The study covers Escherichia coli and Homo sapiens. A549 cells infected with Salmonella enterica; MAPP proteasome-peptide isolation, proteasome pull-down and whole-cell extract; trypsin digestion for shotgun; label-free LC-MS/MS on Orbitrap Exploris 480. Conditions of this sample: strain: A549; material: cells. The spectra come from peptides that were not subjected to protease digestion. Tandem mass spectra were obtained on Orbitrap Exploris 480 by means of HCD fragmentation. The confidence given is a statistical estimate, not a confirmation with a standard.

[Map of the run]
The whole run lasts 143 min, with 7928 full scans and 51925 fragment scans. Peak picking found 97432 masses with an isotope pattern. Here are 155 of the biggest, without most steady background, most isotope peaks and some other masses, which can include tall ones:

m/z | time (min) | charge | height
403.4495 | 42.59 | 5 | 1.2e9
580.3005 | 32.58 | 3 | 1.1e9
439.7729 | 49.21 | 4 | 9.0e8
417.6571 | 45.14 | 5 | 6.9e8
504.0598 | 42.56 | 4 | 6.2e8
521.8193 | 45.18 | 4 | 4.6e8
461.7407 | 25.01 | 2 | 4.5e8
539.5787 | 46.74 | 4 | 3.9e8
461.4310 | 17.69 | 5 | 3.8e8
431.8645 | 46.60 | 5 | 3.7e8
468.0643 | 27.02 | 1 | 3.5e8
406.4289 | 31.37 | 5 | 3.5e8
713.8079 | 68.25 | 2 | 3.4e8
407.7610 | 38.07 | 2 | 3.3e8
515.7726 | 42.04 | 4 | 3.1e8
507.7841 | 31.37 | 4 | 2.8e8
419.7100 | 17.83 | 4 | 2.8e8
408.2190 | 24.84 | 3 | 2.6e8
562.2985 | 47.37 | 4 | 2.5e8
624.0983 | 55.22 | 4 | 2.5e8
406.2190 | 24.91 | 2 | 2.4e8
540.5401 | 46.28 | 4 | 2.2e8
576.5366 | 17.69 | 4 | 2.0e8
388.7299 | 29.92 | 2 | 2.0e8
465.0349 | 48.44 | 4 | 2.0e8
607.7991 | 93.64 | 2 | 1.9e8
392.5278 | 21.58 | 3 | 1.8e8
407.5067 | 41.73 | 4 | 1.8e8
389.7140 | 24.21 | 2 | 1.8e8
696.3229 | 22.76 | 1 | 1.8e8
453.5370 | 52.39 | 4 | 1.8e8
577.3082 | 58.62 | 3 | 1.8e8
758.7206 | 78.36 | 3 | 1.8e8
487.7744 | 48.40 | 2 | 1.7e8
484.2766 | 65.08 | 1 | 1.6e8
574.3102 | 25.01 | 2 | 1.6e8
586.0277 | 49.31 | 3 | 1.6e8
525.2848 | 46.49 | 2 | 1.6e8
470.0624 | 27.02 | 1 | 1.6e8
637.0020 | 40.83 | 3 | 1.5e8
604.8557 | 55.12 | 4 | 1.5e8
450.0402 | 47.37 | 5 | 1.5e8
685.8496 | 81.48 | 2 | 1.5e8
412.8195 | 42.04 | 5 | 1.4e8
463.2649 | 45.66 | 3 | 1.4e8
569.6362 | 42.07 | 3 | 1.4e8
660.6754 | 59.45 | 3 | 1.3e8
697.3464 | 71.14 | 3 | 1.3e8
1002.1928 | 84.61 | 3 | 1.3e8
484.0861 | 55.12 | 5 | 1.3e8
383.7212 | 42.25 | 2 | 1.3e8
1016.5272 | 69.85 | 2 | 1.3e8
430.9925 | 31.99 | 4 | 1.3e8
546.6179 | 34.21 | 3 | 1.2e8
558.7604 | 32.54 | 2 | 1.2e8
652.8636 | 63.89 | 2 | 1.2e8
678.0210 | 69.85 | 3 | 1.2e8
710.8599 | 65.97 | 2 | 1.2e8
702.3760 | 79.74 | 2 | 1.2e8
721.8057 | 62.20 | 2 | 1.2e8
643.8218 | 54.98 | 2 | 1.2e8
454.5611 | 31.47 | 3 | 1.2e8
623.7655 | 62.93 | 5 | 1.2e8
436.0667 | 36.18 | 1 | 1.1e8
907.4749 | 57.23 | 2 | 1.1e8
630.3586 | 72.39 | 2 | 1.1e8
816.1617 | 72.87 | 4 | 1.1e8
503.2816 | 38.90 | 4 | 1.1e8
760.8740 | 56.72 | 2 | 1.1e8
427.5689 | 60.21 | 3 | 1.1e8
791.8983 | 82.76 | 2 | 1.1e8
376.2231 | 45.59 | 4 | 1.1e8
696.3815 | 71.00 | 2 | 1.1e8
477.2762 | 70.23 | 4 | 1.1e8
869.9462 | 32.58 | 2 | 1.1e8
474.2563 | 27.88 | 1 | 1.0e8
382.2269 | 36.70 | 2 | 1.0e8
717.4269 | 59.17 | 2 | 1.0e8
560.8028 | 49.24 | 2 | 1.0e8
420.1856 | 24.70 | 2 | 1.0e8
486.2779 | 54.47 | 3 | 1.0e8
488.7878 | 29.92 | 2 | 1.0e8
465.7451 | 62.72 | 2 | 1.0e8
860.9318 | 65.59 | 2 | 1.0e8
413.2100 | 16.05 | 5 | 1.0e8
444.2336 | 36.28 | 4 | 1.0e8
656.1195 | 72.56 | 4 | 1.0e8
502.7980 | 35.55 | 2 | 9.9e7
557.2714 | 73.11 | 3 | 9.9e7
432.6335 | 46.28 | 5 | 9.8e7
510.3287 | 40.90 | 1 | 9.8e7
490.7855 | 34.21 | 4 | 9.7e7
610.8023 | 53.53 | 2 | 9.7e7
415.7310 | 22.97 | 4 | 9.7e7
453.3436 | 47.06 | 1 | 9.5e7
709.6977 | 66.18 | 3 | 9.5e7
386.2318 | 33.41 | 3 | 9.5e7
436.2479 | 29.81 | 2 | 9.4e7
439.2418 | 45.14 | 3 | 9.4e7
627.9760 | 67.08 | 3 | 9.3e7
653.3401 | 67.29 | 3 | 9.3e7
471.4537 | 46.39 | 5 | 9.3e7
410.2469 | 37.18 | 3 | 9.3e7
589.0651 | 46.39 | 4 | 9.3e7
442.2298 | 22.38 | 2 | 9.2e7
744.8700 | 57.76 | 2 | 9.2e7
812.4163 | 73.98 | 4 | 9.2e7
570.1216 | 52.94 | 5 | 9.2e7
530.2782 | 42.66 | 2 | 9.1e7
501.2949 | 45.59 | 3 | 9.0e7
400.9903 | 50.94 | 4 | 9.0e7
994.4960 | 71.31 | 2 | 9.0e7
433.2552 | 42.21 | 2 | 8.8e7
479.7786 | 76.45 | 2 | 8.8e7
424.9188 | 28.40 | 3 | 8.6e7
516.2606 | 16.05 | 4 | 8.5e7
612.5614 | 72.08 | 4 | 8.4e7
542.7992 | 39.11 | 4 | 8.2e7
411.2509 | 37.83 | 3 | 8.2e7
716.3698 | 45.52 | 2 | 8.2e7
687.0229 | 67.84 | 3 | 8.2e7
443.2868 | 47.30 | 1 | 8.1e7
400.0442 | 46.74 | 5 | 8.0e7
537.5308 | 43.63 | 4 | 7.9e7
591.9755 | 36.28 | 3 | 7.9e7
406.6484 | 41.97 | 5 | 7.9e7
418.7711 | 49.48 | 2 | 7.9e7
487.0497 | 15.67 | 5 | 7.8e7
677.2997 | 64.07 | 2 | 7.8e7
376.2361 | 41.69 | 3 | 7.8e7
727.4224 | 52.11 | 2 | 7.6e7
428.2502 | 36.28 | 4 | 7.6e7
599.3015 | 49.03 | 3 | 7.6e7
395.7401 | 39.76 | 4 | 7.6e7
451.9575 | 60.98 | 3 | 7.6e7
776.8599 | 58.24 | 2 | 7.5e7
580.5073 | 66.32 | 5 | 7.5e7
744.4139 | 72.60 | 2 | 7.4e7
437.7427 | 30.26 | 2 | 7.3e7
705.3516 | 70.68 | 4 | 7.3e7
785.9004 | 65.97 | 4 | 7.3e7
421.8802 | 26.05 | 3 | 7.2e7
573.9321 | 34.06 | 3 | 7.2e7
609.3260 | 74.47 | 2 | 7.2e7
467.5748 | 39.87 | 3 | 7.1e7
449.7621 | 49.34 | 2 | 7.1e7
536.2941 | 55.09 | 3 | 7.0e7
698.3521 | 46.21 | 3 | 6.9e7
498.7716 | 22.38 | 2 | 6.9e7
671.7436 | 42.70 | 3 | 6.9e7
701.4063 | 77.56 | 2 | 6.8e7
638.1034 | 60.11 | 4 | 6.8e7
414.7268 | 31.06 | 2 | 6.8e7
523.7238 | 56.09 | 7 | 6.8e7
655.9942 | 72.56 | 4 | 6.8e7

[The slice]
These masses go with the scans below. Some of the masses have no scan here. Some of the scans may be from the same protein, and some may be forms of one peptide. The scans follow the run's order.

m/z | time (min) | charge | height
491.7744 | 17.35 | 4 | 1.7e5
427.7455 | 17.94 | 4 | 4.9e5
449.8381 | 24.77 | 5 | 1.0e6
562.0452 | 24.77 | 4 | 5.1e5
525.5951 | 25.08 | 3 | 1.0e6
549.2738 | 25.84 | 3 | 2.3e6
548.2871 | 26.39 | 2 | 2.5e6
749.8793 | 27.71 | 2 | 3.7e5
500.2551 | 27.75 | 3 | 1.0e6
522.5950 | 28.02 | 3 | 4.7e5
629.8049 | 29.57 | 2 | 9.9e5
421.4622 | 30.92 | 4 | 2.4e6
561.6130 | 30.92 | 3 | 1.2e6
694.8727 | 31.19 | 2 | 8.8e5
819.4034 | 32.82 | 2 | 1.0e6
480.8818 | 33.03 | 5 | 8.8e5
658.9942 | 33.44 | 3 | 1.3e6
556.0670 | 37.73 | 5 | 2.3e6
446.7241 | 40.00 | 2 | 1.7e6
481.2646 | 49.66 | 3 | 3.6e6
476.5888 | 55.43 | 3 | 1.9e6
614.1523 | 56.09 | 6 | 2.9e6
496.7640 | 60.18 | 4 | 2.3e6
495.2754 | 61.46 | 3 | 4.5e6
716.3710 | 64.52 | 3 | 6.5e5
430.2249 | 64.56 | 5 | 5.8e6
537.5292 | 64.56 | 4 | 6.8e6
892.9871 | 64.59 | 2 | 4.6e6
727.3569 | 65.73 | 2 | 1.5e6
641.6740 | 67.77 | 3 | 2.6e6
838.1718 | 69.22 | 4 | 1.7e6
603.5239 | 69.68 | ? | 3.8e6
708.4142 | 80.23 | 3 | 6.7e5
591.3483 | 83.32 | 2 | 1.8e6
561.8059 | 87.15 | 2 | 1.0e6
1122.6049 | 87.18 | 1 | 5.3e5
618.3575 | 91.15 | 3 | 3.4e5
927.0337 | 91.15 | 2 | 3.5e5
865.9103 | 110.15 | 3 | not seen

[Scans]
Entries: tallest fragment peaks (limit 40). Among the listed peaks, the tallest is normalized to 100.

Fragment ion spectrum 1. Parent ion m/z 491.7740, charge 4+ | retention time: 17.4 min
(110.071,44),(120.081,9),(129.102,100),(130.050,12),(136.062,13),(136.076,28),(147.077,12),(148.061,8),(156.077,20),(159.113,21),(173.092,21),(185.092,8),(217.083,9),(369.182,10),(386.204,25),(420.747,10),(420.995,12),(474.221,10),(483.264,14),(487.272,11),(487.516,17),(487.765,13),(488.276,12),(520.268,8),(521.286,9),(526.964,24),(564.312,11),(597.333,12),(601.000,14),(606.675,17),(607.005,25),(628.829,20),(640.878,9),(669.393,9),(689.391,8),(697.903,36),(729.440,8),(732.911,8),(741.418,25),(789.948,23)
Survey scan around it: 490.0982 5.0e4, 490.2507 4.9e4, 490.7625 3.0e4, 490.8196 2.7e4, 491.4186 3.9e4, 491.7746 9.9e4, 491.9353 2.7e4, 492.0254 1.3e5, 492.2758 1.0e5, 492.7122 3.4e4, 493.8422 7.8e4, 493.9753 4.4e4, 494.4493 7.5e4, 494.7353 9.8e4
Assigned peaks: 147.077 -> y1 | 729.440 -> y6 | 640.878 -> y12^2+ | 669.393 -> y13^2+ | 697.903 -> y14^2+ | 741.418 -> y15^2+ | 789.948 -> y16^2+ | 526.964 -> y16^3+ | 386.204 -> b4 | 483.264 -> b5 | 520.268 -> b12^2+ | 606.675 -> b19^3+ | 130.050 -> y1-NH3 | 689.391 -> y14-NH3^2+ | 732.911 -> y15-NH3^2+ | 120.081 -> b3-H2O^2+ | 369.182 -> b4-NH3 | 185.092 -> b4-NH3^2+ | 487.272 -> prec-H2O^4+ | 487.516 -> prec-NH3^4+ | 487.765 -> prec-NH3^4+ iso1 | 607.005 -> b19^3+ iso1
Peptide candidates:
- KGAEPSGGAARGPVGKRLQQ (high)

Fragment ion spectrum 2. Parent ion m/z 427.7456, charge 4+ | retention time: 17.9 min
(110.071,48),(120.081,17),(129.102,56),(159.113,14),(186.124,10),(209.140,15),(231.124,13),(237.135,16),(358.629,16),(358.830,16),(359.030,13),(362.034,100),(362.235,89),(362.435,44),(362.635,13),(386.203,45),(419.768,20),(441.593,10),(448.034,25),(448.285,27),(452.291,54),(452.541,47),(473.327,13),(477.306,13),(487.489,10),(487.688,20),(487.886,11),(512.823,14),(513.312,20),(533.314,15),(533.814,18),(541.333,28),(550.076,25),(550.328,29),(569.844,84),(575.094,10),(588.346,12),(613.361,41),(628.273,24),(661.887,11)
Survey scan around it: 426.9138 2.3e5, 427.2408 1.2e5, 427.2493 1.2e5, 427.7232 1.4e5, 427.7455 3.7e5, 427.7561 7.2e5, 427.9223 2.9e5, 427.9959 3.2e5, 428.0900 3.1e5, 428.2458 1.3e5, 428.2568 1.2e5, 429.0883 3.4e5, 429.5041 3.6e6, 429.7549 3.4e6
Relative to scan 1, this peptide measures about 256.11 Da lighter. The peaks in common include scan 1's b4. Moved by the same mass, divided by the ion's charge: that scan's y12^2+ to 512.823 (y10^2+ here), y13^2+ to 541.333 (y11^2+ here), y14^2+ to 569.844 (y12^2+ here), y15^2+ to 613.361 (y13^2+ here), y16^2+ to 661.887 (y14^2+ here).
Assigned peaks: 477.306 -> y9^2+ | 512.823 -> y10^2+ | 541.333 -> y11^2+ | 569.844 -> y12^2+ | 613.361 -> y13^2+ | 661.887 -> y14^2+ | 441.593 -> y14^3+ | 186.124 -> b2 | 386.203 -> b4 | 120.081 -> b3-H2O^2+
Peptide candidates:
- KGAEPSGGAARGPVGKRL (high)

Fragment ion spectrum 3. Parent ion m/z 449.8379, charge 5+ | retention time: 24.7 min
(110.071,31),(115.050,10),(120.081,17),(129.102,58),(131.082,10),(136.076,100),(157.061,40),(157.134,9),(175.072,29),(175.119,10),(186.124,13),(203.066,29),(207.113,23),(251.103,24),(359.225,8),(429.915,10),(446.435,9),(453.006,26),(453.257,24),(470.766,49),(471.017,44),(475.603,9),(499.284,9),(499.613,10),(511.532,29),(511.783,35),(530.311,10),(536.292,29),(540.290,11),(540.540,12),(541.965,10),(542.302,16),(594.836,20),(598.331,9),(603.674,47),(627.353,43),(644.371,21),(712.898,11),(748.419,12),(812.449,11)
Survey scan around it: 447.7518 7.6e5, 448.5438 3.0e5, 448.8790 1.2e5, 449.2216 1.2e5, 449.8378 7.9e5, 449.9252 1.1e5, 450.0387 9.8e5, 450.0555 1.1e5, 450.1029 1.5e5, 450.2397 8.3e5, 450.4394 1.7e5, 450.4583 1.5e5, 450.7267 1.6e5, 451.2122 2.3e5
Assigned peaks: 175.119 -> y1 | 530.311 -> y8^2+ | 594.836 -> y9^2+ | 644.371 -> y10^2+ | 429.915 -> y10^3+ | 712.898 -> y11^2+ | 475.603 -> y11^3+ | 748.419 -> y12^2+ | 499.284 -> y12^3+ | 812.449 -> y13^2+ | 541.965 -> y13^3+ | 603.674 -> y15^3+ | 627.353 -> y16^3+ | 203.066 -> b2 | 175.072 -> a2 | 446.435 -> prec-NH3^5+ | 186.124 -> internal GK | 110.071 -> H immonium | 136.076 -> Y immonium | 542.302 -> y13^3+ iso1
Peptide candidates:
- SDYAGKQAHVELAERMRKR (very high)

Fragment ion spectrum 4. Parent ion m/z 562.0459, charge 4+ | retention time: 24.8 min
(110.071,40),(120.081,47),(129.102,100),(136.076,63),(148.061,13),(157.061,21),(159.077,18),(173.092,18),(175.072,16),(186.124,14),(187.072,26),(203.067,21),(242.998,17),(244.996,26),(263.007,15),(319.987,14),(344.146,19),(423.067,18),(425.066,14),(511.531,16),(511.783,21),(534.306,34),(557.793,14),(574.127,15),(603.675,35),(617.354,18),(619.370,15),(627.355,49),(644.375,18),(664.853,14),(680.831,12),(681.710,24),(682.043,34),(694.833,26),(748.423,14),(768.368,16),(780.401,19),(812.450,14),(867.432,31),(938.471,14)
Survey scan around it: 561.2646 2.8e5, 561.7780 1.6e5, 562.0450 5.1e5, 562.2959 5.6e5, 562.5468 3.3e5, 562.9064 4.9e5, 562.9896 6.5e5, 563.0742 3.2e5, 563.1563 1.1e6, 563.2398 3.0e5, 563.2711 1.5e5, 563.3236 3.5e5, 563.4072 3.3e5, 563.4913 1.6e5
The same neutral mass as scan 3, at another charge and at about the same time. Recurring here: scan 3's b2, y10^2+, y12^2+, y13^2+, y15^3+ and y16^3+.
Assigned peaks: 644.375 -> y10^2+ | 748.423 -> y12^2+ | 812.450 -> y13^2+ | 603.675 -> y15^3+ | 627.355 -> y16^3+ | 681.710 -> y17^3+ | 511.531 -> y17^4+ | 203.067 -> b2 | 175.072 -> a2 | 557.793 -> prec-NH3^4+ | 110.071 -> H immonium | 136.076 -> Y immonium | 511.783 -> y17^4+ iso1 | 682.043 -> y17^3+ iso1
Peptide candidates:
- SDYAGKQAHVELAERMRKR (high)

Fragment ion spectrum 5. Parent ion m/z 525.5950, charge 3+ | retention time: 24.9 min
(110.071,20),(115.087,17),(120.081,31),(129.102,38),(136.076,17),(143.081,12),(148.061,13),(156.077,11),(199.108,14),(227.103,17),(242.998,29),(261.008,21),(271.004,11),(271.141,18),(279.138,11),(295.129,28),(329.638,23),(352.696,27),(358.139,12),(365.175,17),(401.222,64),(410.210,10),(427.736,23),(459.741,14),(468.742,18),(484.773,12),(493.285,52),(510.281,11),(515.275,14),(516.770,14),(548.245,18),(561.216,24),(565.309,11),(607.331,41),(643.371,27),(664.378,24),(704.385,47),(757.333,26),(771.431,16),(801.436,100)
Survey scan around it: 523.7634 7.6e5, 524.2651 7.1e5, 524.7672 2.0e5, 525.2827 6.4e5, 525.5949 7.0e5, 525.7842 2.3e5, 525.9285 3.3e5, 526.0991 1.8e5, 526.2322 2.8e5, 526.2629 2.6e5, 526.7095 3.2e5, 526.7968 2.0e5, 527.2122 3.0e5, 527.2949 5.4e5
Assigned peaks: 156.077 -> y1 | 510.281 -> y4 | 607.331 -> y5 | 704.385 -> y6 | 352.696 -> y6^2+ | 801.436 -> y7 | 401.222 -> y7^2+ | 143.081 -> b2 | 271.141 -> b3 | 548.245 -> b5 | 115.087 -> a2 | 199.108 -> internal PE-CO | 227.103 -> internal PE | 110.071 -> H immonium | 136.076 -> Y immonium
Peptide candidates:
- AAQYNPEPPPPRTH (very high)

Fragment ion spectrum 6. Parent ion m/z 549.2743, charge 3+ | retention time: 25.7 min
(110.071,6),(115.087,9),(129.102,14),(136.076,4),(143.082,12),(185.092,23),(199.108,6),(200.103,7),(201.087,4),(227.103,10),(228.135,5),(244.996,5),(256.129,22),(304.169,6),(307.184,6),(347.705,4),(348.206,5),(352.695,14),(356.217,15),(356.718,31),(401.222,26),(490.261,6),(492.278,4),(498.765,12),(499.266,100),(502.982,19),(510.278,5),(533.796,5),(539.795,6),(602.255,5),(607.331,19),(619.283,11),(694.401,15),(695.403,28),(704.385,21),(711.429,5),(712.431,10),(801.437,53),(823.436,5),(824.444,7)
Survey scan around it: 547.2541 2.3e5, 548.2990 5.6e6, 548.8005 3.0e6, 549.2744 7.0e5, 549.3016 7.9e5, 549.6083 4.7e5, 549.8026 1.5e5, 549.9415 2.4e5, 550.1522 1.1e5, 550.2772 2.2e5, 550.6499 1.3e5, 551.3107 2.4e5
Compared with scan 5, the neutral mass is about 71.04 Da heavier. The peaks in common include scan 5's b2, y4, y5, y6, y6^2+, y7 and y7^2+. Moved by the same mass: that scan's b5 to 619.283 (b6 here).
Assigned peaks: 510.278 -> y4 | 607.331 -> y5 | 304.169 -> y5^2+ | 704.385 -> y6 | 352.695 -> y6^2+ | 801.437 -> y7 | 401.222 -> y7^2+ | 143.082 -> b2 | 619.283 -> b6 | 602.255 -> b6-NH3 | 115.087 -> a2 | 110.071 -> H immonium | 136.076 -> Y immonium
Peptide candidates:
- AAAQYNPEPPPPRTH (high)

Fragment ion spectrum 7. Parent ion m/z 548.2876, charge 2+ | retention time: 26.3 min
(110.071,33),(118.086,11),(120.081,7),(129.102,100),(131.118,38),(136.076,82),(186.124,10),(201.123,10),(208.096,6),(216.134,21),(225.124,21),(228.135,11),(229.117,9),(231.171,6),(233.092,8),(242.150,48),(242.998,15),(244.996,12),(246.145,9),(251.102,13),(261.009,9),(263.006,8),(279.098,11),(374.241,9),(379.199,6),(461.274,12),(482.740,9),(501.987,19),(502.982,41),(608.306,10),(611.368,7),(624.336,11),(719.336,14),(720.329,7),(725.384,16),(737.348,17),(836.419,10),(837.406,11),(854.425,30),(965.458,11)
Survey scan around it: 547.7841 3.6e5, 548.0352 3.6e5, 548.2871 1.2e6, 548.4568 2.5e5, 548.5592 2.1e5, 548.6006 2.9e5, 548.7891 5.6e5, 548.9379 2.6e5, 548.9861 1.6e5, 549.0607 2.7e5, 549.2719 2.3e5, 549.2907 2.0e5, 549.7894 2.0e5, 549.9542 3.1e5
Assigned peaks: 118.086 -> y1 | 246.145 -> y2 | 374.241 -> y3 | 461.274 -> y4 | 624.336 -> y5 | 725.384 -> y6 | 854.425 -> y7 | 242.150 -> b2 | 228.135 -> y2-H2O | 229.117 -> y2-NH3 | 836.419 -> y7-H2O | 837.406 -> y7-NH3 | 965.458 -> y8-NH3 | 482.740 -> y8-H2O^2+ | 225.124 -> b2-NH3 | 216.134 -> internal SK | 233.092 -> internal YS-H2O | 251.102 -> internal YS | 379.199 -> internal YSK | 136.076 -> Y immonium
Peptide candidates:
- LQETYSKQV (very high)

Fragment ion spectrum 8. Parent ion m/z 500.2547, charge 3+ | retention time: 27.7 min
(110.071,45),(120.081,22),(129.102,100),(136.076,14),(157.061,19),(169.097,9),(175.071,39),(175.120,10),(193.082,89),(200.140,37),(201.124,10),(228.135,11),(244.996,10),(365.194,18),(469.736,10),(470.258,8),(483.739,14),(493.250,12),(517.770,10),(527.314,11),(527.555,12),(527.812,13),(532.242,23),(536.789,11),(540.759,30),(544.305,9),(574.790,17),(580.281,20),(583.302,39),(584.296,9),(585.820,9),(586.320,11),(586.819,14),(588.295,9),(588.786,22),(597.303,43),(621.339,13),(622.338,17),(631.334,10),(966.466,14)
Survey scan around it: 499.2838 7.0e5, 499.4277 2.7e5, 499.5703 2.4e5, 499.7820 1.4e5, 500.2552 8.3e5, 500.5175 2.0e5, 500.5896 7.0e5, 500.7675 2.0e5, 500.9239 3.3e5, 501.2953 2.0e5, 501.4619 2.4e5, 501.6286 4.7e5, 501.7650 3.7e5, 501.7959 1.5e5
Assigned peaks: 193.082 -> y2 | 228.135 -> b2 | 365.194 -> b3 | 493.250 -> b4 | 580.281 -> b5 | 966.466 -> b8 | 483.739 -> b8^2+ | 540.759 -> b9^2+ | 597.303 -> b10^2+ | 175.071 -> y2-H2O | 532.242 -> b9-NH3^2+ | 588.295 -> b10-H2O^2+ | 588.786 -> b10-NH3^2+ | 200.140 -> a2 | 201.124 -> internal IS | 470.258 -> internal ENLI | 110.071 -> H immonium
Peptide candidates:
- NLHQSKEENLISS (very high)

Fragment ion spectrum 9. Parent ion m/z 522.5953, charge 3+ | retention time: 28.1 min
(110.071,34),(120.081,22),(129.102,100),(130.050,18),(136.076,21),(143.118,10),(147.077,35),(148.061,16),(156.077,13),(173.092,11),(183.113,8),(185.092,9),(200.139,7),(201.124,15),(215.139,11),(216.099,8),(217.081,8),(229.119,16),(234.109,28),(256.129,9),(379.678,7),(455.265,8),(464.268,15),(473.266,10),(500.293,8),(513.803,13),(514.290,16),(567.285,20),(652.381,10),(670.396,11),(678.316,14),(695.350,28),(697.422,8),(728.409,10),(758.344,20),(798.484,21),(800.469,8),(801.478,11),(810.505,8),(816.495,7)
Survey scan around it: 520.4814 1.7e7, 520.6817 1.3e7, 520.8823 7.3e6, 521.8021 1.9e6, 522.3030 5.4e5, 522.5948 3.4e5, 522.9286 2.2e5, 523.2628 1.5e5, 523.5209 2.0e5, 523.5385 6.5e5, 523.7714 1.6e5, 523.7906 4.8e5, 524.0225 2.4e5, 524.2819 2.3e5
Assigned peaks: 567.285 -> y4 | 695.350 -> y5 | 758.344 -> b6 | 379.678 -> b6^2+ | 678.316 -> y5-NH3 | 110.071 -> H immonium | 120.081 -> F immonium | 136.076 -> Y immonium
Peptide candidates:
- KHFTEDIQTRQY (high)

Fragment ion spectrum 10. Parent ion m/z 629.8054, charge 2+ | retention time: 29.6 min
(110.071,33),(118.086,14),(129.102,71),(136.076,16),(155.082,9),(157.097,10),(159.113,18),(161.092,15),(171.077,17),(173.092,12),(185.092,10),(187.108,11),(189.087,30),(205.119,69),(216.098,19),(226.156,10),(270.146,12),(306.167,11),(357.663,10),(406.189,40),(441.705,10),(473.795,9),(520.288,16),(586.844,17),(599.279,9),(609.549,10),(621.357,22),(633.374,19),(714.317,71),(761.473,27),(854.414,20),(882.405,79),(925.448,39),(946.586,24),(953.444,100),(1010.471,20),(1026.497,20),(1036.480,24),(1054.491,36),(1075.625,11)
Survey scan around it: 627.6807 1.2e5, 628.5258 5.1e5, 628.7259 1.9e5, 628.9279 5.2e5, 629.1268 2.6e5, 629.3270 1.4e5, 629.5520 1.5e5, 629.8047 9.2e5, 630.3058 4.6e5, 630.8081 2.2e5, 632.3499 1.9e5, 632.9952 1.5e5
Assigned peaks: 118.086 -> y1 | 205.119 -> y2 | 306.167 -> y3 | 714.317 -> b6 | 357.663 -> b6^2+ | 406.189 -> b7^2+ | 882.405 -> b8 | 441.705 -> b8^2+ | 953.444 -> b9 | 1054.491 -> b10 | 187.108 -> y2-H2O | 1036.480 -> b10-H2O | 173.092 -> a2 | 854.414 -> a8 | 925.448 -> a9 | 1026.497 -> a10 | 161.092 -> internal TS-CO | 171.077 -> internal TS-H2O | 189.087 -> internal TS | 216.098 -> internal SQ
Peptide candidates:
- (+42.01)-ASQNRDPAATSV (very high)

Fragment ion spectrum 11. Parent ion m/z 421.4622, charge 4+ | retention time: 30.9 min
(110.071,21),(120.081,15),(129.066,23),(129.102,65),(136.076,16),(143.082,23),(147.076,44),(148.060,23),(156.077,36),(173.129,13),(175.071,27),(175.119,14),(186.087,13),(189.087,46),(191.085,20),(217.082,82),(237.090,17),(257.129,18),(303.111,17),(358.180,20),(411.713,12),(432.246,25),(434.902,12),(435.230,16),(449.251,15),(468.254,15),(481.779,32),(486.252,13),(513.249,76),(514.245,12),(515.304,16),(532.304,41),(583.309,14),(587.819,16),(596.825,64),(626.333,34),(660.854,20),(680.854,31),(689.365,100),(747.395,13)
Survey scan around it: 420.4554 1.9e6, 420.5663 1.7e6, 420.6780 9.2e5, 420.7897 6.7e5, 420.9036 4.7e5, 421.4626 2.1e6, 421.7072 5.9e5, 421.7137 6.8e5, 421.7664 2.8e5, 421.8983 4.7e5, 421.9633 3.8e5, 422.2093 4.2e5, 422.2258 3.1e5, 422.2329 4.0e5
Assigned peaks: 175.119 -> y1 | 432.246 -> y6^2+ | 481.779 -> y7^2+ | 532.304 -> y8^2+ | 596.825 -> y9^2+ | 660.854 -> y10^2+ | 689.365 -> y11^2+ | 175.071 -> b2 | 587.819 -> y9-H2O^2+ | 680.854 -> y11-NH3^2+ | 147.076 -> a2 | 120.081 -> F immonium
Peptide candidates:
- SSMGQETVEKFRQR (very high)

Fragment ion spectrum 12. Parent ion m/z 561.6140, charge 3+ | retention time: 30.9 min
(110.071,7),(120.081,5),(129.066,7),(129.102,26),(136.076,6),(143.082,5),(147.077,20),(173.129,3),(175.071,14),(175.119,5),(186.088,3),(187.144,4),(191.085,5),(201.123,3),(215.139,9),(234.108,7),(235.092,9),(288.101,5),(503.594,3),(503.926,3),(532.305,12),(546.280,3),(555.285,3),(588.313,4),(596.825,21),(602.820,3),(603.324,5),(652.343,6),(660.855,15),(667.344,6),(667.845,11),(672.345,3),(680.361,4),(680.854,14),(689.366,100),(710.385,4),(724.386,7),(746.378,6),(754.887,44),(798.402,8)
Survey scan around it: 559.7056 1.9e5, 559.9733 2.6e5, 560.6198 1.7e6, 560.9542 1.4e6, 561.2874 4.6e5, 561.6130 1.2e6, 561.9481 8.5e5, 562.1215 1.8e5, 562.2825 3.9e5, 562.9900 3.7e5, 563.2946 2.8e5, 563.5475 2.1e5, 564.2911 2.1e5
The same neutral mass as scan 11, at another charge and at about the same time. Shared peaks include scan 11's b2, y1, y8^2+, y9^2+, y10^2+ and y11^2+.
Assigned peaks: 175.119 -> y1 | 532.305 -> y8^2+ | 596.825 -> y9^2+ | 660.855 -> y10^2+ | 689.366 -> y11^2+ | 754.887 -> y12^2+ | 503.594 -> y12^3+ | 798.402 -> y13^2+ | 175.071 -> b2 | 588.313 -> y9-NH3^2+ | 652.343 -> y10-NH3^2+ | 680.361 -> y11-H2O^2+ | 680.854 -> y11-NH3^2+ | 746.378 -> y12-NH3^2+ | 288.101 -> b3-H2O | 147.077 -> a2 | 173.129 -> internal TV-CO | 186.088 -> internal GQ | 201.123 -> internal TV | 120.081 -> F immonium | 503.926 -> y12^3+ iso1
Peptide candidates:
- SSMGQETVEKFRQR (very high)

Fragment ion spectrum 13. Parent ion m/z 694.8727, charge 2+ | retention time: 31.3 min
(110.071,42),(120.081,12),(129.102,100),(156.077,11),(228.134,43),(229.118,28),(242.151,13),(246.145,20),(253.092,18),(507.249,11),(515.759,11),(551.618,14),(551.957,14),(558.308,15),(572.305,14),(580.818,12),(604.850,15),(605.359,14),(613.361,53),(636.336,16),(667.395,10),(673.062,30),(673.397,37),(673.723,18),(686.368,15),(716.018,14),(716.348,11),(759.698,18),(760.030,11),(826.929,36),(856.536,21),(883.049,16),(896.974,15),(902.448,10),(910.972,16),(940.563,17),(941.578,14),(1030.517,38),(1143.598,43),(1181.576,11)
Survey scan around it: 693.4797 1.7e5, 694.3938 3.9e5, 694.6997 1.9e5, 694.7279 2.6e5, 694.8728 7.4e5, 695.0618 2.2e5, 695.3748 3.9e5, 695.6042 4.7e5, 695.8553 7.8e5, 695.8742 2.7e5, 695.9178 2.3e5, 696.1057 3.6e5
Assigned peaks: 246.145 -> y2 | 902.448 -> b9 | 1030.517 -> b10 | 515.759 -> b10^2+ | 1143.598 -> b11 | 572.305 -> b11^2+ | 636.336 -> b12^2+ | 228.134 -> y2-H2O | 229.118 -> y2-NH3 | 507.249 -> b10-NH3^2+ | 686.368 -> prec-NH3^2+
Peptide candidates:
- KSLDKDGTGQIQV (high)

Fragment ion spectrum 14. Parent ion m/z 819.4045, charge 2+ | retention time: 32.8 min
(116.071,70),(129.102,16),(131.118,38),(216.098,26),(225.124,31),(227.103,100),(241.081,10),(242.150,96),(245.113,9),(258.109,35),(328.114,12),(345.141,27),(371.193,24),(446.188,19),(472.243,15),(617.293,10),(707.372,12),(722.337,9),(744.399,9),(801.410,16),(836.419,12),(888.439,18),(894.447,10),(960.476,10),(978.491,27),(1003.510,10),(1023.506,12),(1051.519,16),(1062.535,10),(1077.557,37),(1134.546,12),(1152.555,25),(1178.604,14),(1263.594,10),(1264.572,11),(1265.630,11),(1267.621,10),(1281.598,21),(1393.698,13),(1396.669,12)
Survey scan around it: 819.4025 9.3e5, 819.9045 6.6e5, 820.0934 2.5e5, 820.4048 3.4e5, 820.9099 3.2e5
Relative to scan 7, the neutral mass is about 542.23 Da heavier. Recurring here: that scan's b2. Shifted by that mass: that scan's y4 to 1003.510 (y9 here), y6 to 1267.621 (y11 here), y7 to 1396.669 (y12 here).
Assigned peaks: 116.071 -> y1 | 245.113 -> y2 | 1003.510 -> y9 | 1267.621 -> y11 | 1396.669 -> y12 | 242.150 -> b2 | 371.193 -> b3 | 472.243 -> b4 | 722.337 -> b6 | 978.491 -> b8 | 1077.557 -> b9 | 1178.604 -> b10 | 1265.630 -> b11 | 1393.698 -> b12 | 227.103 -> y2-H2O | 225.124 -> b2-NH3 | 617.293 -> b5-H2O | 960.476 -> b8-H2O | 216.098 -> internal SQ | 258.109 -> internal QE | 345.141 -> internal SQE | 446.188 -> internal TSQE
Peptide candidates:
- LQETYSKQVTSQEP (very high)

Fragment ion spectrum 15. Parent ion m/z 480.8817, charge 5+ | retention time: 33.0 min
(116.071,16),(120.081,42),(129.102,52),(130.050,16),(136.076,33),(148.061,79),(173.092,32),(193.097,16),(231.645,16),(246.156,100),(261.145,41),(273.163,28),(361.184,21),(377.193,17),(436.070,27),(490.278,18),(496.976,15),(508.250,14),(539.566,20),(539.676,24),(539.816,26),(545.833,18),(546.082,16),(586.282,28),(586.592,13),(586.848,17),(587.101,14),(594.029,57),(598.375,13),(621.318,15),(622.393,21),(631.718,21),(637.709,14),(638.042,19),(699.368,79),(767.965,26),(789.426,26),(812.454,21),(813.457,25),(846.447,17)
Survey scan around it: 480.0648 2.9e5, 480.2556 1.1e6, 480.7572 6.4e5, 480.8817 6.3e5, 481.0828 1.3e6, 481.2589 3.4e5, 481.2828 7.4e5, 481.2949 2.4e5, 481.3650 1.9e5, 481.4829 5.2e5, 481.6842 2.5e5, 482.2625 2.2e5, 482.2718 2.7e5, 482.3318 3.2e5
Assigned peaks: 246.156 -> y2 | 361.184 -> y3 | 508.250 -> y4 | 496.976 -> y12^3+ | 539.676 -> y13^3+ | 594.029 -> y14^3+ | 637.709 -> y15^3+ | 377.193 -> b3 | 490.278 -> b4 | 621.318 -> b5 | 631.718 -> b15^3+ | 193.097 -> a2 | 120.081 -> F immonium | 136.076 -> Y immonium | 638.042 -> y15^3+ iso1
Peptide candidates:
- GYRIMYKKRTKRLVVFDAR (high)

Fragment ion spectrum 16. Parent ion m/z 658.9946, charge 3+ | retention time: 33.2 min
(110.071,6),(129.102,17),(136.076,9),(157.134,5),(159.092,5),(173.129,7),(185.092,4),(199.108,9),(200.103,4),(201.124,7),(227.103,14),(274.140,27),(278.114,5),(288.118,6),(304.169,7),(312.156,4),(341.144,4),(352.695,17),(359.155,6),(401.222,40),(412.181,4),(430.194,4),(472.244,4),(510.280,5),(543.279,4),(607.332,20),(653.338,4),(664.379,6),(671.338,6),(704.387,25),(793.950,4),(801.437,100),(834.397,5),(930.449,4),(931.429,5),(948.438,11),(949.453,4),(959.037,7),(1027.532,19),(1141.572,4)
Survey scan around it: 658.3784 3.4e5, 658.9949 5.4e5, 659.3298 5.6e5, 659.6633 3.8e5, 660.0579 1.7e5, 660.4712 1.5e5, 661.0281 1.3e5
Relative to scan 6, this peptide measures about 329.16 Da heavier. Shared peaks include scan 6's y4, y5, y5^2+, y6, y6^2+, y7 and y7^2+. Shifted by that mass: scan 6's b2 to 472.244 (b5 here), b6 to 948.438 (b9 here).
Assigned peaks: 510.280 -> y4 | 607.332 -> y5 | 304.169 -> y5^2+ | 704.387 -> y6 | 352.695 -> y6^2+ | 801.437 -> y7 | 401.222 -> y7^2+ | 1027.532 -> y9 | 1141.572 -> y10 | 201.124 -> b2 | 472.244 -> b5 | 543.279 -> b6 | 671.338 -> b7 | 834.397 -> b8 | 948.438 -> b9 | 312.156 -> b3-H2O | 173.129 -> a2 | 199.108 -> internal PE-CO | 200.103 -> internal AQ | 227.103 -> internal PE | 278.114 -> internal YN | 288.118 -> internal SEA | 341.144 -> internal NPE | 359.155 -> internal SEAA | 110.071 -> H immonium | 136.076 -> Y immonium
Peptide candidates:
- ISEAAAQYNPEPPPPRTH (very high)

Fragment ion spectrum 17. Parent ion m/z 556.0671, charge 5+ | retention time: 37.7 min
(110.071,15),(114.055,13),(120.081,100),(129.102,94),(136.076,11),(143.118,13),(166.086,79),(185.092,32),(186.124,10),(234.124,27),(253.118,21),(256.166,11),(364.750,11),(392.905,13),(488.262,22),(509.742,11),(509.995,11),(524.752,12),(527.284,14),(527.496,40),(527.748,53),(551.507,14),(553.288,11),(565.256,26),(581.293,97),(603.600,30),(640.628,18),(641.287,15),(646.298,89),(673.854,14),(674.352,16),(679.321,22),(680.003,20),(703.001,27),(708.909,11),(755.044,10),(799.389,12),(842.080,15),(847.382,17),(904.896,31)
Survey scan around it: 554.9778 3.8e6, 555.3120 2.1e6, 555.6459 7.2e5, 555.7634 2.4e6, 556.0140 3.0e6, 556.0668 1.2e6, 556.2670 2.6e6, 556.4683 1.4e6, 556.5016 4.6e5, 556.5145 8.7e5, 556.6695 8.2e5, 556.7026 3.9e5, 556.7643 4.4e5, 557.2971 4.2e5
Assigned peaks: -
Peptide candidates: unassigned

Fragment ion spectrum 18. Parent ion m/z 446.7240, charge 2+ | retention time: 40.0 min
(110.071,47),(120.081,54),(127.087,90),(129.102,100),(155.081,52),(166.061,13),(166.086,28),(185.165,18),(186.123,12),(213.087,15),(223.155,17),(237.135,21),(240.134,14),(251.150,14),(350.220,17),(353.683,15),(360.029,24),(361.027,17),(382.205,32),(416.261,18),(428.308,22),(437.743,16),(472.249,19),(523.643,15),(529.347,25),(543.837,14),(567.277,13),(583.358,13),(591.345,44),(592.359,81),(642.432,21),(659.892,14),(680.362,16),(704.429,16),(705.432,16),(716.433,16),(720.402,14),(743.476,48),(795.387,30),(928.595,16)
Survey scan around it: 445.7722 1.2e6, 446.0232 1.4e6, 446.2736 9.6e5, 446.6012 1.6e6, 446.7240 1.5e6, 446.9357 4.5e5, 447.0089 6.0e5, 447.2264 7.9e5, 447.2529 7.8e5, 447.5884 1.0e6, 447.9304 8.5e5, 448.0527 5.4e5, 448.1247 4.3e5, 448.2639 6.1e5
Assigned peaks: 166.086 -> y1 | 567.277 -> y5 | 680.362 -> y6 | 795.387 -> y7 | 213.087 -> b2 | 120.081 -> F immonium
Peptide candidates:
- PDLKTDGF (high)
Another precursor seems to contribute: IVHIIEKDKITTRTL (4+, m/z 445.77): 350.220 -> b3 | 591.345 -> y5 | 704.429 -> y6 | 705.432 -> b6

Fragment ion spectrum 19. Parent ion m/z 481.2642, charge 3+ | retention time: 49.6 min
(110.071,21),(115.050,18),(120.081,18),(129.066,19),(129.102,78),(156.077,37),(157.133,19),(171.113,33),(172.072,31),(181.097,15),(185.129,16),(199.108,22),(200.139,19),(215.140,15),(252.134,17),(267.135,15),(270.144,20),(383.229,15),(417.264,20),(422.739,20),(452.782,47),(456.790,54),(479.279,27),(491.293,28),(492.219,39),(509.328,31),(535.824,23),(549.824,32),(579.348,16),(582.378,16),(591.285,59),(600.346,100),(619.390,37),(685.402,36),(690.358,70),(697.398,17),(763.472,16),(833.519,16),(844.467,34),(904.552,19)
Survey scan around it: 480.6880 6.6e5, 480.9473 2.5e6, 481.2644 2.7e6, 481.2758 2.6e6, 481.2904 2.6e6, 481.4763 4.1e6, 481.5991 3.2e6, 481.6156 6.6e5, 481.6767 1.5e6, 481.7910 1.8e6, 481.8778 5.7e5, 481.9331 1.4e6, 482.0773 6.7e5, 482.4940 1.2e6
Assigned peaks: 156.077 -> y1 | 582.378 -> y5 | 697.398 -> y6 | 844.467 -> y7 | 422.739 -> y7^2+ | 479.279 -> y8^2+ | 535.824 -> y9^2+ | 600.346 -> y10^2+ | 115.050 -> b2 | 172.072 -> b3 | 110.071 -> H immonium | 120.081 -> F immonium
Peptide candidates:
- GGGAELLFDGIKKH (very high)

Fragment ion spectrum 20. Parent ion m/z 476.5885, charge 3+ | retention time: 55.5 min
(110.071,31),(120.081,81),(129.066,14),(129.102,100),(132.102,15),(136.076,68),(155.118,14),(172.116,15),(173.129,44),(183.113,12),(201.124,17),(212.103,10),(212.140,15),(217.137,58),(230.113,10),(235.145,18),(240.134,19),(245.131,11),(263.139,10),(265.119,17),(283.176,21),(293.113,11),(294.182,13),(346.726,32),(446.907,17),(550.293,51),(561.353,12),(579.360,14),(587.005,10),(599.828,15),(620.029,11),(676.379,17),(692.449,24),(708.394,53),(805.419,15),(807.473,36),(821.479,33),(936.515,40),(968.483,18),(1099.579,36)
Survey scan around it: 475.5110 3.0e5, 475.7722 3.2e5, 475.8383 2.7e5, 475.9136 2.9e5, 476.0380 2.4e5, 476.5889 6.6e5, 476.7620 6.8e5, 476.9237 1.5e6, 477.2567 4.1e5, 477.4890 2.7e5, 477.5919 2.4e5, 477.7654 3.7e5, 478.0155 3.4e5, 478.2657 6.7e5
Assigned peaks: 132.102 -> y1 | 579.360 -> y4 | 692.449 -> y5 | 346.726 -> y5^2+ | 807.473 -> y6 | 936.515 -> y7 | 1099.579 -> y8 | 550.293 -> y8^2+ | 599.828 -> y9^2+ | 129.066 -> b2 | 230.113 -> b3 | 561.353 -> y4-H2O | 212.103 -> b3-H2O | 136.076 -> Y immonium
Peptide candidates:
- AGTVYEDLRYKL (very high)

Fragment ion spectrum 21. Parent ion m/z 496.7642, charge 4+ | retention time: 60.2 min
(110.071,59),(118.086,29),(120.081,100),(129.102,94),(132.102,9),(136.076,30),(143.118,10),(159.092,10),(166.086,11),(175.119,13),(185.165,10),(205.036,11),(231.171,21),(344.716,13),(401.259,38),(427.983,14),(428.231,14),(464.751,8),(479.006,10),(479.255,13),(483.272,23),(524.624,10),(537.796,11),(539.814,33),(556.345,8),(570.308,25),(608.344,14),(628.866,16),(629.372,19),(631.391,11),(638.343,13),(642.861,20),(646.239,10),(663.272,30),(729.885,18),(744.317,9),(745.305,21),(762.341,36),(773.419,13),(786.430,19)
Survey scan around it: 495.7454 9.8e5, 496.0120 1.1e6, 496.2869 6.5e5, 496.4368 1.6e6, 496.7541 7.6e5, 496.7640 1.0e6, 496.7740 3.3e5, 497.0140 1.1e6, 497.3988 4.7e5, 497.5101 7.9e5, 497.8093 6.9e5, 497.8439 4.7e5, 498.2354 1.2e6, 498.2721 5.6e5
Assigned peaks: 175.119 -> y1 | 344.716 -> y5^2+ | 483.272 -> y7^2+ | 539.814 -> y8^2+ | 608.344 -> y9^2+ | 729.885 -> y11^2+ | 786.430 -> y12^2+ | 524.624 -> y12^3+ | 570.308 -> y13^3+ | 427.983 -> y13^4+ | 464.751 -> y14^4+ | 638.343 -> y15^3+ | 479.006 -> y15^4+ | 110.071 -> H immonium | 120.081 -> F immonium | 136.076 -> Y immonium | 428.231 -> y13^4+ iso1 | 479.255 -> y15^4+ iso1
Peptide candidates:
- AGFHLNEHLYNMIIRR (very high)

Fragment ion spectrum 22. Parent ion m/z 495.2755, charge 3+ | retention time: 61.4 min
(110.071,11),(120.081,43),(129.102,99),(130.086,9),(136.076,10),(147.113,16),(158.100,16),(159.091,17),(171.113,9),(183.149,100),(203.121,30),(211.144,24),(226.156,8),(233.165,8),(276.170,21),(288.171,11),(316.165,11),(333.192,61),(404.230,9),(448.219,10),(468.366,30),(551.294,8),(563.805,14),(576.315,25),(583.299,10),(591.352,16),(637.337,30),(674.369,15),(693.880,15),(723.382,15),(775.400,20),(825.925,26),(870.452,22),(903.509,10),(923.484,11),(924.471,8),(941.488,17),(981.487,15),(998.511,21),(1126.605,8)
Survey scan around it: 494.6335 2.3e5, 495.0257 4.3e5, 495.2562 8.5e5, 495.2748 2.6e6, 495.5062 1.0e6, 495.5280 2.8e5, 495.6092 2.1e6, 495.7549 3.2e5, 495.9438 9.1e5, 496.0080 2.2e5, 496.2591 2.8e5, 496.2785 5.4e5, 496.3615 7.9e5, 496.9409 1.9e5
Assigned peaks: 147.113 -> y1 | 637.337 -> y11^2+ | 693.880 -> y12^2+ | 211.144 -> b2 | 723.382 -> b7 | 870.452 -> b8 | 998.511 -> b9 | 1126.605 -> b10 | 563.805 -> b10^2+ | 129.102 -> y1-H2O | 130.086 -> y1-NH3 | 226.156 -> y2-H2O | 981.487 -> b9-NH3 | 183.149 -> a2 | 404.230 -> internal FQK | 120.081 -> F immonium
Peptide candidates:
- PLLGMNPFQKNPK (high)

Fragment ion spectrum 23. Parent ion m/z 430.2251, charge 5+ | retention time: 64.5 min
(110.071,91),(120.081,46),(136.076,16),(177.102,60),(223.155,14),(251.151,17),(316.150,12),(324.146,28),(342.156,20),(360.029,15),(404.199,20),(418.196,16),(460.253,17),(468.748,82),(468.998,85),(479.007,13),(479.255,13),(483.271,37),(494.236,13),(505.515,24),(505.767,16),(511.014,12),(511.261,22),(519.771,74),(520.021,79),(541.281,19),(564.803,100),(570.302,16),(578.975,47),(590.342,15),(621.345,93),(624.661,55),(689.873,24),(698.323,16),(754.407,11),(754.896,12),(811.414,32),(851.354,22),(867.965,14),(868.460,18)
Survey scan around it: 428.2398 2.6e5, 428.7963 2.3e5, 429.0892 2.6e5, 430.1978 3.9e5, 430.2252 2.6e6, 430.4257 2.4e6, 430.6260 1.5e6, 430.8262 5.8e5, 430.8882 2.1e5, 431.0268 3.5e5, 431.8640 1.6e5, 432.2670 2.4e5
Compared with scan 21, the neutral mass is about 163.06 Da heavier. Shifted by that mass, divided by the ion's charge: that scan's y7^2+ to 564.803 (y8^2+ here), y8^2+ to 621.345 (y9^2+ here), y9^2+ to 689.873 (y10^2+ here), y11^2+ to 811.414 (y12^2+ here), y12^2+ to 867.965 (y13^2+ here).
Assigned peaks: 483.271 -> y7^2+ | 564.803 -> y8^2+ | 621.345 -> y9^2+ | 689.873 -> y10^2+ | 460.253 -> y10^3+ | 811.414 -> y12^2+ | 541.281 -> y12^3+ | 867.965 -> y13^2+ | 578.975 -> y13^3+ | 624.661 -> y14^3+ | 590.342 -> y4-NH3 | 223.155 -> internal HL-CO | 251.151 -> internal HL | 342.156 -> internal GFH | 494.236 -> internal HLNE | 110.071 -> H immonium | 120.081 -> F immonium | 136.076 -> Y immonium | 868.460 -> y13^2+ iso1
Peptide candidates:
- AGFHLNEHLYNMIIRRY (very high)

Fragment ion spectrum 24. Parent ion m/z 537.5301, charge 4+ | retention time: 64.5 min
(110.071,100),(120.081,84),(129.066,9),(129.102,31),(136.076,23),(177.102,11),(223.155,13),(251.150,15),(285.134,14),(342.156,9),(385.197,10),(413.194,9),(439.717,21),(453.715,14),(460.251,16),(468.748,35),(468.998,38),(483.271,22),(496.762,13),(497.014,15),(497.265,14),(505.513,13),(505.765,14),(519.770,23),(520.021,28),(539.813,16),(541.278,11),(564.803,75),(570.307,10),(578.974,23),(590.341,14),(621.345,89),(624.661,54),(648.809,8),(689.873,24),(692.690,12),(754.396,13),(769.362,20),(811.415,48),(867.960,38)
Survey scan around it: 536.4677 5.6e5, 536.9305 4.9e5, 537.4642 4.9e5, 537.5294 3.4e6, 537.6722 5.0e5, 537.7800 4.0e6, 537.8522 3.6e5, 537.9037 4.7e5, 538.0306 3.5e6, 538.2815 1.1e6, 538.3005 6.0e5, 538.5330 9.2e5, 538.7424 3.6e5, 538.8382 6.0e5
The same neutral mass as scan 23, in a different charge state and at about the same time. The peaks in common include that scan's y9^2+, y10^2+, y10^3+, y12^2+, y12^3+, y13^2+, y13^3+ and y14^3+.
Assigned peaks: 483.271 -> y7^2+ | 564.803 -> y8^2+ | 621.345 -> y9^2+ | 689.873 -> y10^2+ | 460.251 -> y10^3+ | 754.396 -> y11^2+ | 811.415 -> y12^2+ | 541.278 -> y12^3+ | 867.960 -> y13^2+ | 578.974 -> y13^3+ | 624.661 -> y14^3+ | 468.748 -> y14^4+ | 505.513 -> y15^4+ | 692.690 -> y16^3+ | 519.770 -> y16^4+ | 129.066 -> b2 | 413.194 -> b4 | 769.362 -> b7 | 453.715 -> b8^2+ | 648.809 -> b11^2+ | 590.341 -> y4-NH3 | 385.197 -> a4 | 223.155 -> internal HL-CO | 251.150 -> internal HL | 285.134 -> internal FH | 342.156 -> internal GFH | 110.071 -> H immonium | 120.081 -> F immonium | 136.076 -> Y immonium | 468.998 -> y14^4+ iso1 | 505.765 -> y15^4+ iso1 | 520.021 -> y16^4+ iso1
Peptide candidates:
- AGFHLNEHLYNMIIRRY (very high)

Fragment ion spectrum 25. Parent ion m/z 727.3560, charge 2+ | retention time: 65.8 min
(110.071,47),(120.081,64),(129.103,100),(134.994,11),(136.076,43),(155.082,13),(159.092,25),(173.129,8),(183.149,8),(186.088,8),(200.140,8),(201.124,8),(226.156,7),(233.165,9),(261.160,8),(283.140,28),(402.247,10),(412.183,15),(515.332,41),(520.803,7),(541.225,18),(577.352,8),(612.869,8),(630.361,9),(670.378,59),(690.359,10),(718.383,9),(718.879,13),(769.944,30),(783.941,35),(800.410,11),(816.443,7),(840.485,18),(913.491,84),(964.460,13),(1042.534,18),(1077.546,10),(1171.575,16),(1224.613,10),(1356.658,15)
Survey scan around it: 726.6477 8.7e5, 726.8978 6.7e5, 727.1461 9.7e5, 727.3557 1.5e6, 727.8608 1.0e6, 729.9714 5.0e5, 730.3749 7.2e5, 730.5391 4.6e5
Assigned peaks: 402.247 -> y3 | 515.332 -> y4 | 630.361 -> y5 | 816.443 -> y6 | 913.491 -> y7 | 1042.534 -> y8 | 1171.575 -> y9 | 1356.658 -> y11 | 155.082 -> b2 | 283.140 -> b3 | 412.183 -> b4 | 541.225 -> b5 | 159.092 -> W immonium
Peptide candidates:
- PGQEEPWDIRNL (very high)

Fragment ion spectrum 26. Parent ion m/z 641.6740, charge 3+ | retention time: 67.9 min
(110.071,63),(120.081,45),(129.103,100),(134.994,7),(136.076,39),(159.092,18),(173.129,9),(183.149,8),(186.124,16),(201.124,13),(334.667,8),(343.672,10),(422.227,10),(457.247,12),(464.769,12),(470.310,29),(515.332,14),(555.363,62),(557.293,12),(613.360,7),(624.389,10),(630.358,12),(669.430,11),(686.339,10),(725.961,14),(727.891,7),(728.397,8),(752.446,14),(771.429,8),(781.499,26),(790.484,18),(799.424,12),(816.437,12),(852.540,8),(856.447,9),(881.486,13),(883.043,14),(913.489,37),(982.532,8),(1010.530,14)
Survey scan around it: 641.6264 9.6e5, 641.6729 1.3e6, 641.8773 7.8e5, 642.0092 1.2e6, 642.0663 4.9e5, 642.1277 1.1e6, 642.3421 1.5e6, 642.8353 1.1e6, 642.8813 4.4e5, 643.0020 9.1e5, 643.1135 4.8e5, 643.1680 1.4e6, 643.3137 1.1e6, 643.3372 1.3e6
Relative to scan 25, this peptide measures about 469.30 Da heavier. The peaks in common include that scan's y4, y5, y6 and y7. Shifted by that mass: that scan's b2 to 624.389 (b6 here), b3 to 752.446 (b7 here), b4 to 881.486 (b8 here), b5 to 1010.530 (b9 here).
Assigned peaks: 515.332 -> y4 | 630.358 -> y5 | 816.437 -> y6 | 913.489 -> y7 | 457.247 -> y7^2+ | 470.310 -> b4 | 624.389 -> b6 | 752.446 -> b7 | 881.486 -> b8 | 1010.530 -> b9 | 120.081 -> b2-NH3^2+ | 982.532 -> a9 | 159.092 -> W immonium
Peptide candidates:
- RVTLPGQEEPWDIRNL (very high)

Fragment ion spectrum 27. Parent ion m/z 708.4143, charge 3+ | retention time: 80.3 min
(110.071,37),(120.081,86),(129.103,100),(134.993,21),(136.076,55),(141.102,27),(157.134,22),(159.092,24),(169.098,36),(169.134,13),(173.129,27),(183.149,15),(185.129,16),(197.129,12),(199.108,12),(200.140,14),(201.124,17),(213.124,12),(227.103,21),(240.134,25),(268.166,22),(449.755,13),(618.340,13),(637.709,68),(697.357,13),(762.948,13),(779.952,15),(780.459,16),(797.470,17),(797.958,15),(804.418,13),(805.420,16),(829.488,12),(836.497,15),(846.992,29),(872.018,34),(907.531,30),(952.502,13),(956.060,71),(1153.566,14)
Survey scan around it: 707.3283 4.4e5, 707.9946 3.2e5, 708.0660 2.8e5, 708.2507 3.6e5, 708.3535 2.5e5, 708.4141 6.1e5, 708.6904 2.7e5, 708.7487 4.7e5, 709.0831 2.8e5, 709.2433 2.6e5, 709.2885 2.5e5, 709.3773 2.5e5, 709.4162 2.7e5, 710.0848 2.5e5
Assigned peaks: 779.952 -> y14^2+ | 836.497 -> y15^2+ | 872.018 -> y16^2+ | 907.531 -> y17^2+ | 956.060 -> y18^2+ | 637.709 -> y18^3+ | 213.124 -> b2 | 201.124 -> y2-H2O | 185.129 -> a2 | 240.134 -> internal PAA | 268.166 -> internal VPA | 780.459 -> y14^2+ iso1
Peptide candidates:
- (+42.01)-AVPAALILRESPSMKKAVSL (high)

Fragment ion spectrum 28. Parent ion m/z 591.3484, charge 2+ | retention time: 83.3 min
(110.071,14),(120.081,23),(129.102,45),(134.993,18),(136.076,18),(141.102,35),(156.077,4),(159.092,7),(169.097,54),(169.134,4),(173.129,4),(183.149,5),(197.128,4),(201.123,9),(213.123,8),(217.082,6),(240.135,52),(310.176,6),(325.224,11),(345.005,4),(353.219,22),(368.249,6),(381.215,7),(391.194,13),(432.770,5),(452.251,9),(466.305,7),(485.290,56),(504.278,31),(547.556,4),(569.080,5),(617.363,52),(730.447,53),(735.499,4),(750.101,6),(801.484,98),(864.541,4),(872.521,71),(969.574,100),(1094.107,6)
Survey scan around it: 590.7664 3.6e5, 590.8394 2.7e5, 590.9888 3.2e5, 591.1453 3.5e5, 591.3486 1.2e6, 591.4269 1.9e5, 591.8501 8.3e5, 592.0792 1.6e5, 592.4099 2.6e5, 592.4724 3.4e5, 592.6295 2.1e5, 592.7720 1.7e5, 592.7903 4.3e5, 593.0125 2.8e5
Assigned peaks: 391.194 -> y3 | 504.278 -> y4 | 617.363 -> y5 | 730.447 -> y6 | 801.484 -> y7 | 872.521 -> y8 | 969.574 -> y9 | 485.290 -> y9^2+ | 213.123 -> b2 | 310.176 -> b3 | 381.215 -> b4 | 452.251 -> b5 | 217.082 -> y2-H2O | 353.219 -> a4 | 141.102 -> internal PA-CO | 169.097 -> internal PA | 169.134 -> internal VP-CO | 197.128 -> internal VP | 240.135 -> internal PAA | 466.305 -> internal PAALI
Peptide candidates:
- (+42.01)-AVPAALILRES (very high)

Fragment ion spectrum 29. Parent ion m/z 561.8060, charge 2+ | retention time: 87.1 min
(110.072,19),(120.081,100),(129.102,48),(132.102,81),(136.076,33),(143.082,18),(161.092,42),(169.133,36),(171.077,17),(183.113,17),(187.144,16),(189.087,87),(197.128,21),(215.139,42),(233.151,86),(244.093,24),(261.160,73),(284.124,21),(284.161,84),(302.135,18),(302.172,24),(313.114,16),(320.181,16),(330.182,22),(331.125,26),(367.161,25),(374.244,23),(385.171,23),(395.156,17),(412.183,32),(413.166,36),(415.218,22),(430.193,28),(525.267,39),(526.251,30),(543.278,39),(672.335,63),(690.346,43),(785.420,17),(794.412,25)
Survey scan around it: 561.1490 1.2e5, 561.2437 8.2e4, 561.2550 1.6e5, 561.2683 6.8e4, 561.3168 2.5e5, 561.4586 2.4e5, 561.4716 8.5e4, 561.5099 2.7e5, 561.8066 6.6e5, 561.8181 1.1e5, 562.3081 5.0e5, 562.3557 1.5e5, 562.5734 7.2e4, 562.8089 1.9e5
Assigned peaks: 132.102 -> y1 | 233.151 -> y2 | 320.181 -> y3 | 244.093 -> b2 | 331.125 -> b3 | 430.193 -> b4 | 543.278 -> b5 | 690.346 -> b6 | 215.139 -> y2-H2O | 302.172 -> y3-H2O | 313.114 -> b3-H2O | 412.183 -> b4-H2O | 413.166 -> b4-NH3 | 525.267 -> b5-H2O | 526.251 -> b5-NH3 | 672.335 -> b6-H2O | 785.420 -> b7-H2O | 161.092 -> internal ST-CO | 171.077 -> internal ST-H2O | 189.087 -> internal ST | 261.160 -> internal LF | 284.124 -> internal DSV-H2O | 302.135 -> internal DSV | 374.244 -> internal LFI | 415.218 -> internal DSVL | 120.081 -> F immonium
Peptide candidates:
- QDSVLFISTL (very high)

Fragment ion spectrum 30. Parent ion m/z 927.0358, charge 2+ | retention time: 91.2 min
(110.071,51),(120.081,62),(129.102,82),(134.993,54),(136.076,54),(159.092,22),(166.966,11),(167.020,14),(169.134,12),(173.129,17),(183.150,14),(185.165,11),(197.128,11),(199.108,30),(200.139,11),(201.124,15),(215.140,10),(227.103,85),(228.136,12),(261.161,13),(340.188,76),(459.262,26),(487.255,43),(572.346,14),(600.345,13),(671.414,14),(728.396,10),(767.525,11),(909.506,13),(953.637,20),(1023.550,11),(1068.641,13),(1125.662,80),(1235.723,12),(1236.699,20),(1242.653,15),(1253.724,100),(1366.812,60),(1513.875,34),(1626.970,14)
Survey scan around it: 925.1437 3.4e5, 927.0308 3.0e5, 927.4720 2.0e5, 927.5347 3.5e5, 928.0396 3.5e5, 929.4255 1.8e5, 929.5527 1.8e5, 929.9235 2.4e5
Assigned peaks: 767.525 -> y7 | 1068.641 -> y10 | 1125.662 -> y11 | 1253.724 -> y12 | 1366.812 -> y13 | 1513.875 -> y14 | 1626.970 -> y15 | 227.103 -> b2 | 340.188 -> b3 | 487.255 -> b4 | 600.345 -> b5 | 728.396 -> b6 | 1242.653 -> b11 | 1235.723 -> y12-H2O | 1236.699 -> y12-NH3 | 199.108 -> a2 | 459.262 -> a4 | 572.346 -> a5 | 261.161 -> internal LF | 120.081 -> F immonium
Peptide candidates:
- PELFIQGDSVRPGILVL (high)

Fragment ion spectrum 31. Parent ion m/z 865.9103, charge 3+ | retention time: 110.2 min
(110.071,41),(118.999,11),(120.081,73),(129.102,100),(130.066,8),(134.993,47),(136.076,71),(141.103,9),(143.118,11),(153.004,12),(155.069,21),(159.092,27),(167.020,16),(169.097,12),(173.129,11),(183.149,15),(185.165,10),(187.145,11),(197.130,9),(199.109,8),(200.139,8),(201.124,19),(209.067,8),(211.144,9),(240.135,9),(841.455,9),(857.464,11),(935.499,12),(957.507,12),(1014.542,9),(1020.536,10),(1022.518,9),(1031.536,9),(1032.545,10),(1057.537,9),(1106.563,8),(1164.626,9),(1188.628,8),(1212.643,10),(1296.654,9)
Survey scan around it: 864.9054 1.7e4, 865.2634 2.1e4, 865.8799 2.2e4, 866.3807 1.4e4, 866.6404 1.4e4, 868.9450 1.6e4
Assigned peaks: -
Peptide candidates: not identified

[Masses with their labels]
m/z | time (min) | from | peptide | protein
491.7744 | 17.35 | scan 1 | KGAEPSGGAARGPVGKRLQQ | UBE2C
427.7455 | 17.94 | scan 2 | KGAEPSGGAARGPVGKRL | UBE2C
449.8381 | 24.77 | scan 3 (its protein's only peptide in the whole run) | SDYAGKQAHVELAERMRKR | POLD1 (rests on one peptide)
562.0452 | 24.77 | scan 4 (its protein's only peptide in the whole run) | SDYAGKQAHVELAERMRKR | POLD1 (rests on one peptide)
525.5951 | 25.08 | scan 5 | AAQYNPEPPPPRTH | CAPNS1
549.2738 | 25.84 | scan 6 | AAAQYNPEPPPPRTH | CAPNS1
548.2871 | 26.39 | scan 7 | LQETYSKQV | UBE2C
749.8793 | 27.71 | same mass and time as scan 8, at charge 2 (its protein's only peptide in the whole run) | NLHQSKEENLISS | NUBP1 (rests on one peptide)
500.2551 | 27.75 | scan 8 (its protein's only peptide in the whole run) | NLHQSKEENLISS | NUBP1 (rests on one peptide)
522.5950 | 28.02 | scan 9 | KHFTEDIQTRQY | SRPK1 (or a close relative)
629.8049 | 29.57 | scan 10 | (+42.01)-ASQNRDPAATSV | UBE2C
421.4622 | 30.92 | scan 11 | SSMGQETVEKFRQR | COMMD10
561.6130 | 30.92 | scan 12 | SSMGQETVEKFRQR | COMMD10
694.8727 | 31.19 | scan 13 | KSLDKDGTGQIQV | CAPNS1
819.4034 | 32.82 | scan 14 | LQETYSKQVTSQEP | UBE2C
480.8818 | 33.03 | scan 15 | GYRIMYKKRTKRLVVFDAR | POLR2K
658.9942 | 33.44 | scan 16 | ISEAAAQYNPEPPPPRTH | CAPNS1
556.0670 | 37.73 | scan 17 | not assigned | -
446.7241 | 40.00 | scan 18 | PDLKTDGF | CAPNS1
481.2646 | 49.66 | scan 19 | GGGAELLFDGIKKH | URM1
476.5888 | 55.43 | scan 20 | AGTVYEDLRYKL | UBE2C
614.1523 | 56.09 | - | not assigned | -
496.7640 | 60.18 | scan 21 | AGFHLNEHLYNMIIRR | CAPNS1
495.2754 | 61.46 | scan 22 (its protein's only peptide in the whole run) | PLLGMNPFQKNPK | EP400 (rests on one peptide)
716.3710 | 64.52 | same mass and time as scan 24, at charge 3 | AGFHLNEHLYNMIIRRY | CAPNS1
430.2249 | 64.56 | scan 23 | AGFHLNEHLYNMIIRRY | CAPNS1
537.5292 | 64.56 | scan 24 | AGFHLNEHLYNMIIRRY | CAPNS1
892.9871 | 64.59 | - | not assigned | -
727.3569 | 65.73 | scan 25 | PGQEEPWDIRNL | URM1
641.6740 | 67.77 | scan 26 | RVTLPGQEEPWDIRNL | URM1
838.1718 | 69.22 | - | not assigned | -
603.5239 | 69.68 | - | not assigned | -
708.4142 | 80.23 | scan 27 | (+42.01)-AVPAALILRESPSMKKAVSL | COMMD10
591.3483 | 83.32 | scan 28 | (+42.01)-AVPAALILRES | COMMD10
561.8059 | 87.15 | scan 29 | QDSVLFISTL | URM1
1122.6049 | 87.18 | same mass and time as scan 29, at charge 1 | QDSVLFISTL | URM1
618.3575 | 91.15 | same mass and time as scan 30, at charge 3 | PELFIQGDSVRPGILVL | URM1
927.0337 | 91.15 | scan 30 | PELFIQGDSVRPGILVL | URM1
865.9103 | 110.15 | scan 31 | not assigned | -

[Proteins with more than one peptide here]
- Scans 1, 2, 7, 10, 14 and 20: 6 peptides of Ubiquitin-conjugating enzyme E2 C (UBE2C, O00762). These scans cover residues 2-13, 18-37, 70-81 and 166-179 of its 179 residues.
- Scans 5, 6, 13, 16, 18, 21, 23 and 24: 7 peptides of Calpain small subunit 1 (CAPNS1, P04632). These scans cover residues 69-86, 132-139, 201-217 and 244-256 of its 268 residues.
- Scans 11, 12, 27 and 28: 3 peptides of COMM domain-containing protein 10 (COMMD10, Q9Y6G5). These scans cover residues 2-21 and 114-127 of its 202 residues.
- Scans 19, 25, 26, 29 and 30: 5 peptides of Ubiquitin-related modifier 1 (URM1, Q9BTM9). These scans cover residues 12-41, 54-70 and 89-98 of its 101 residues.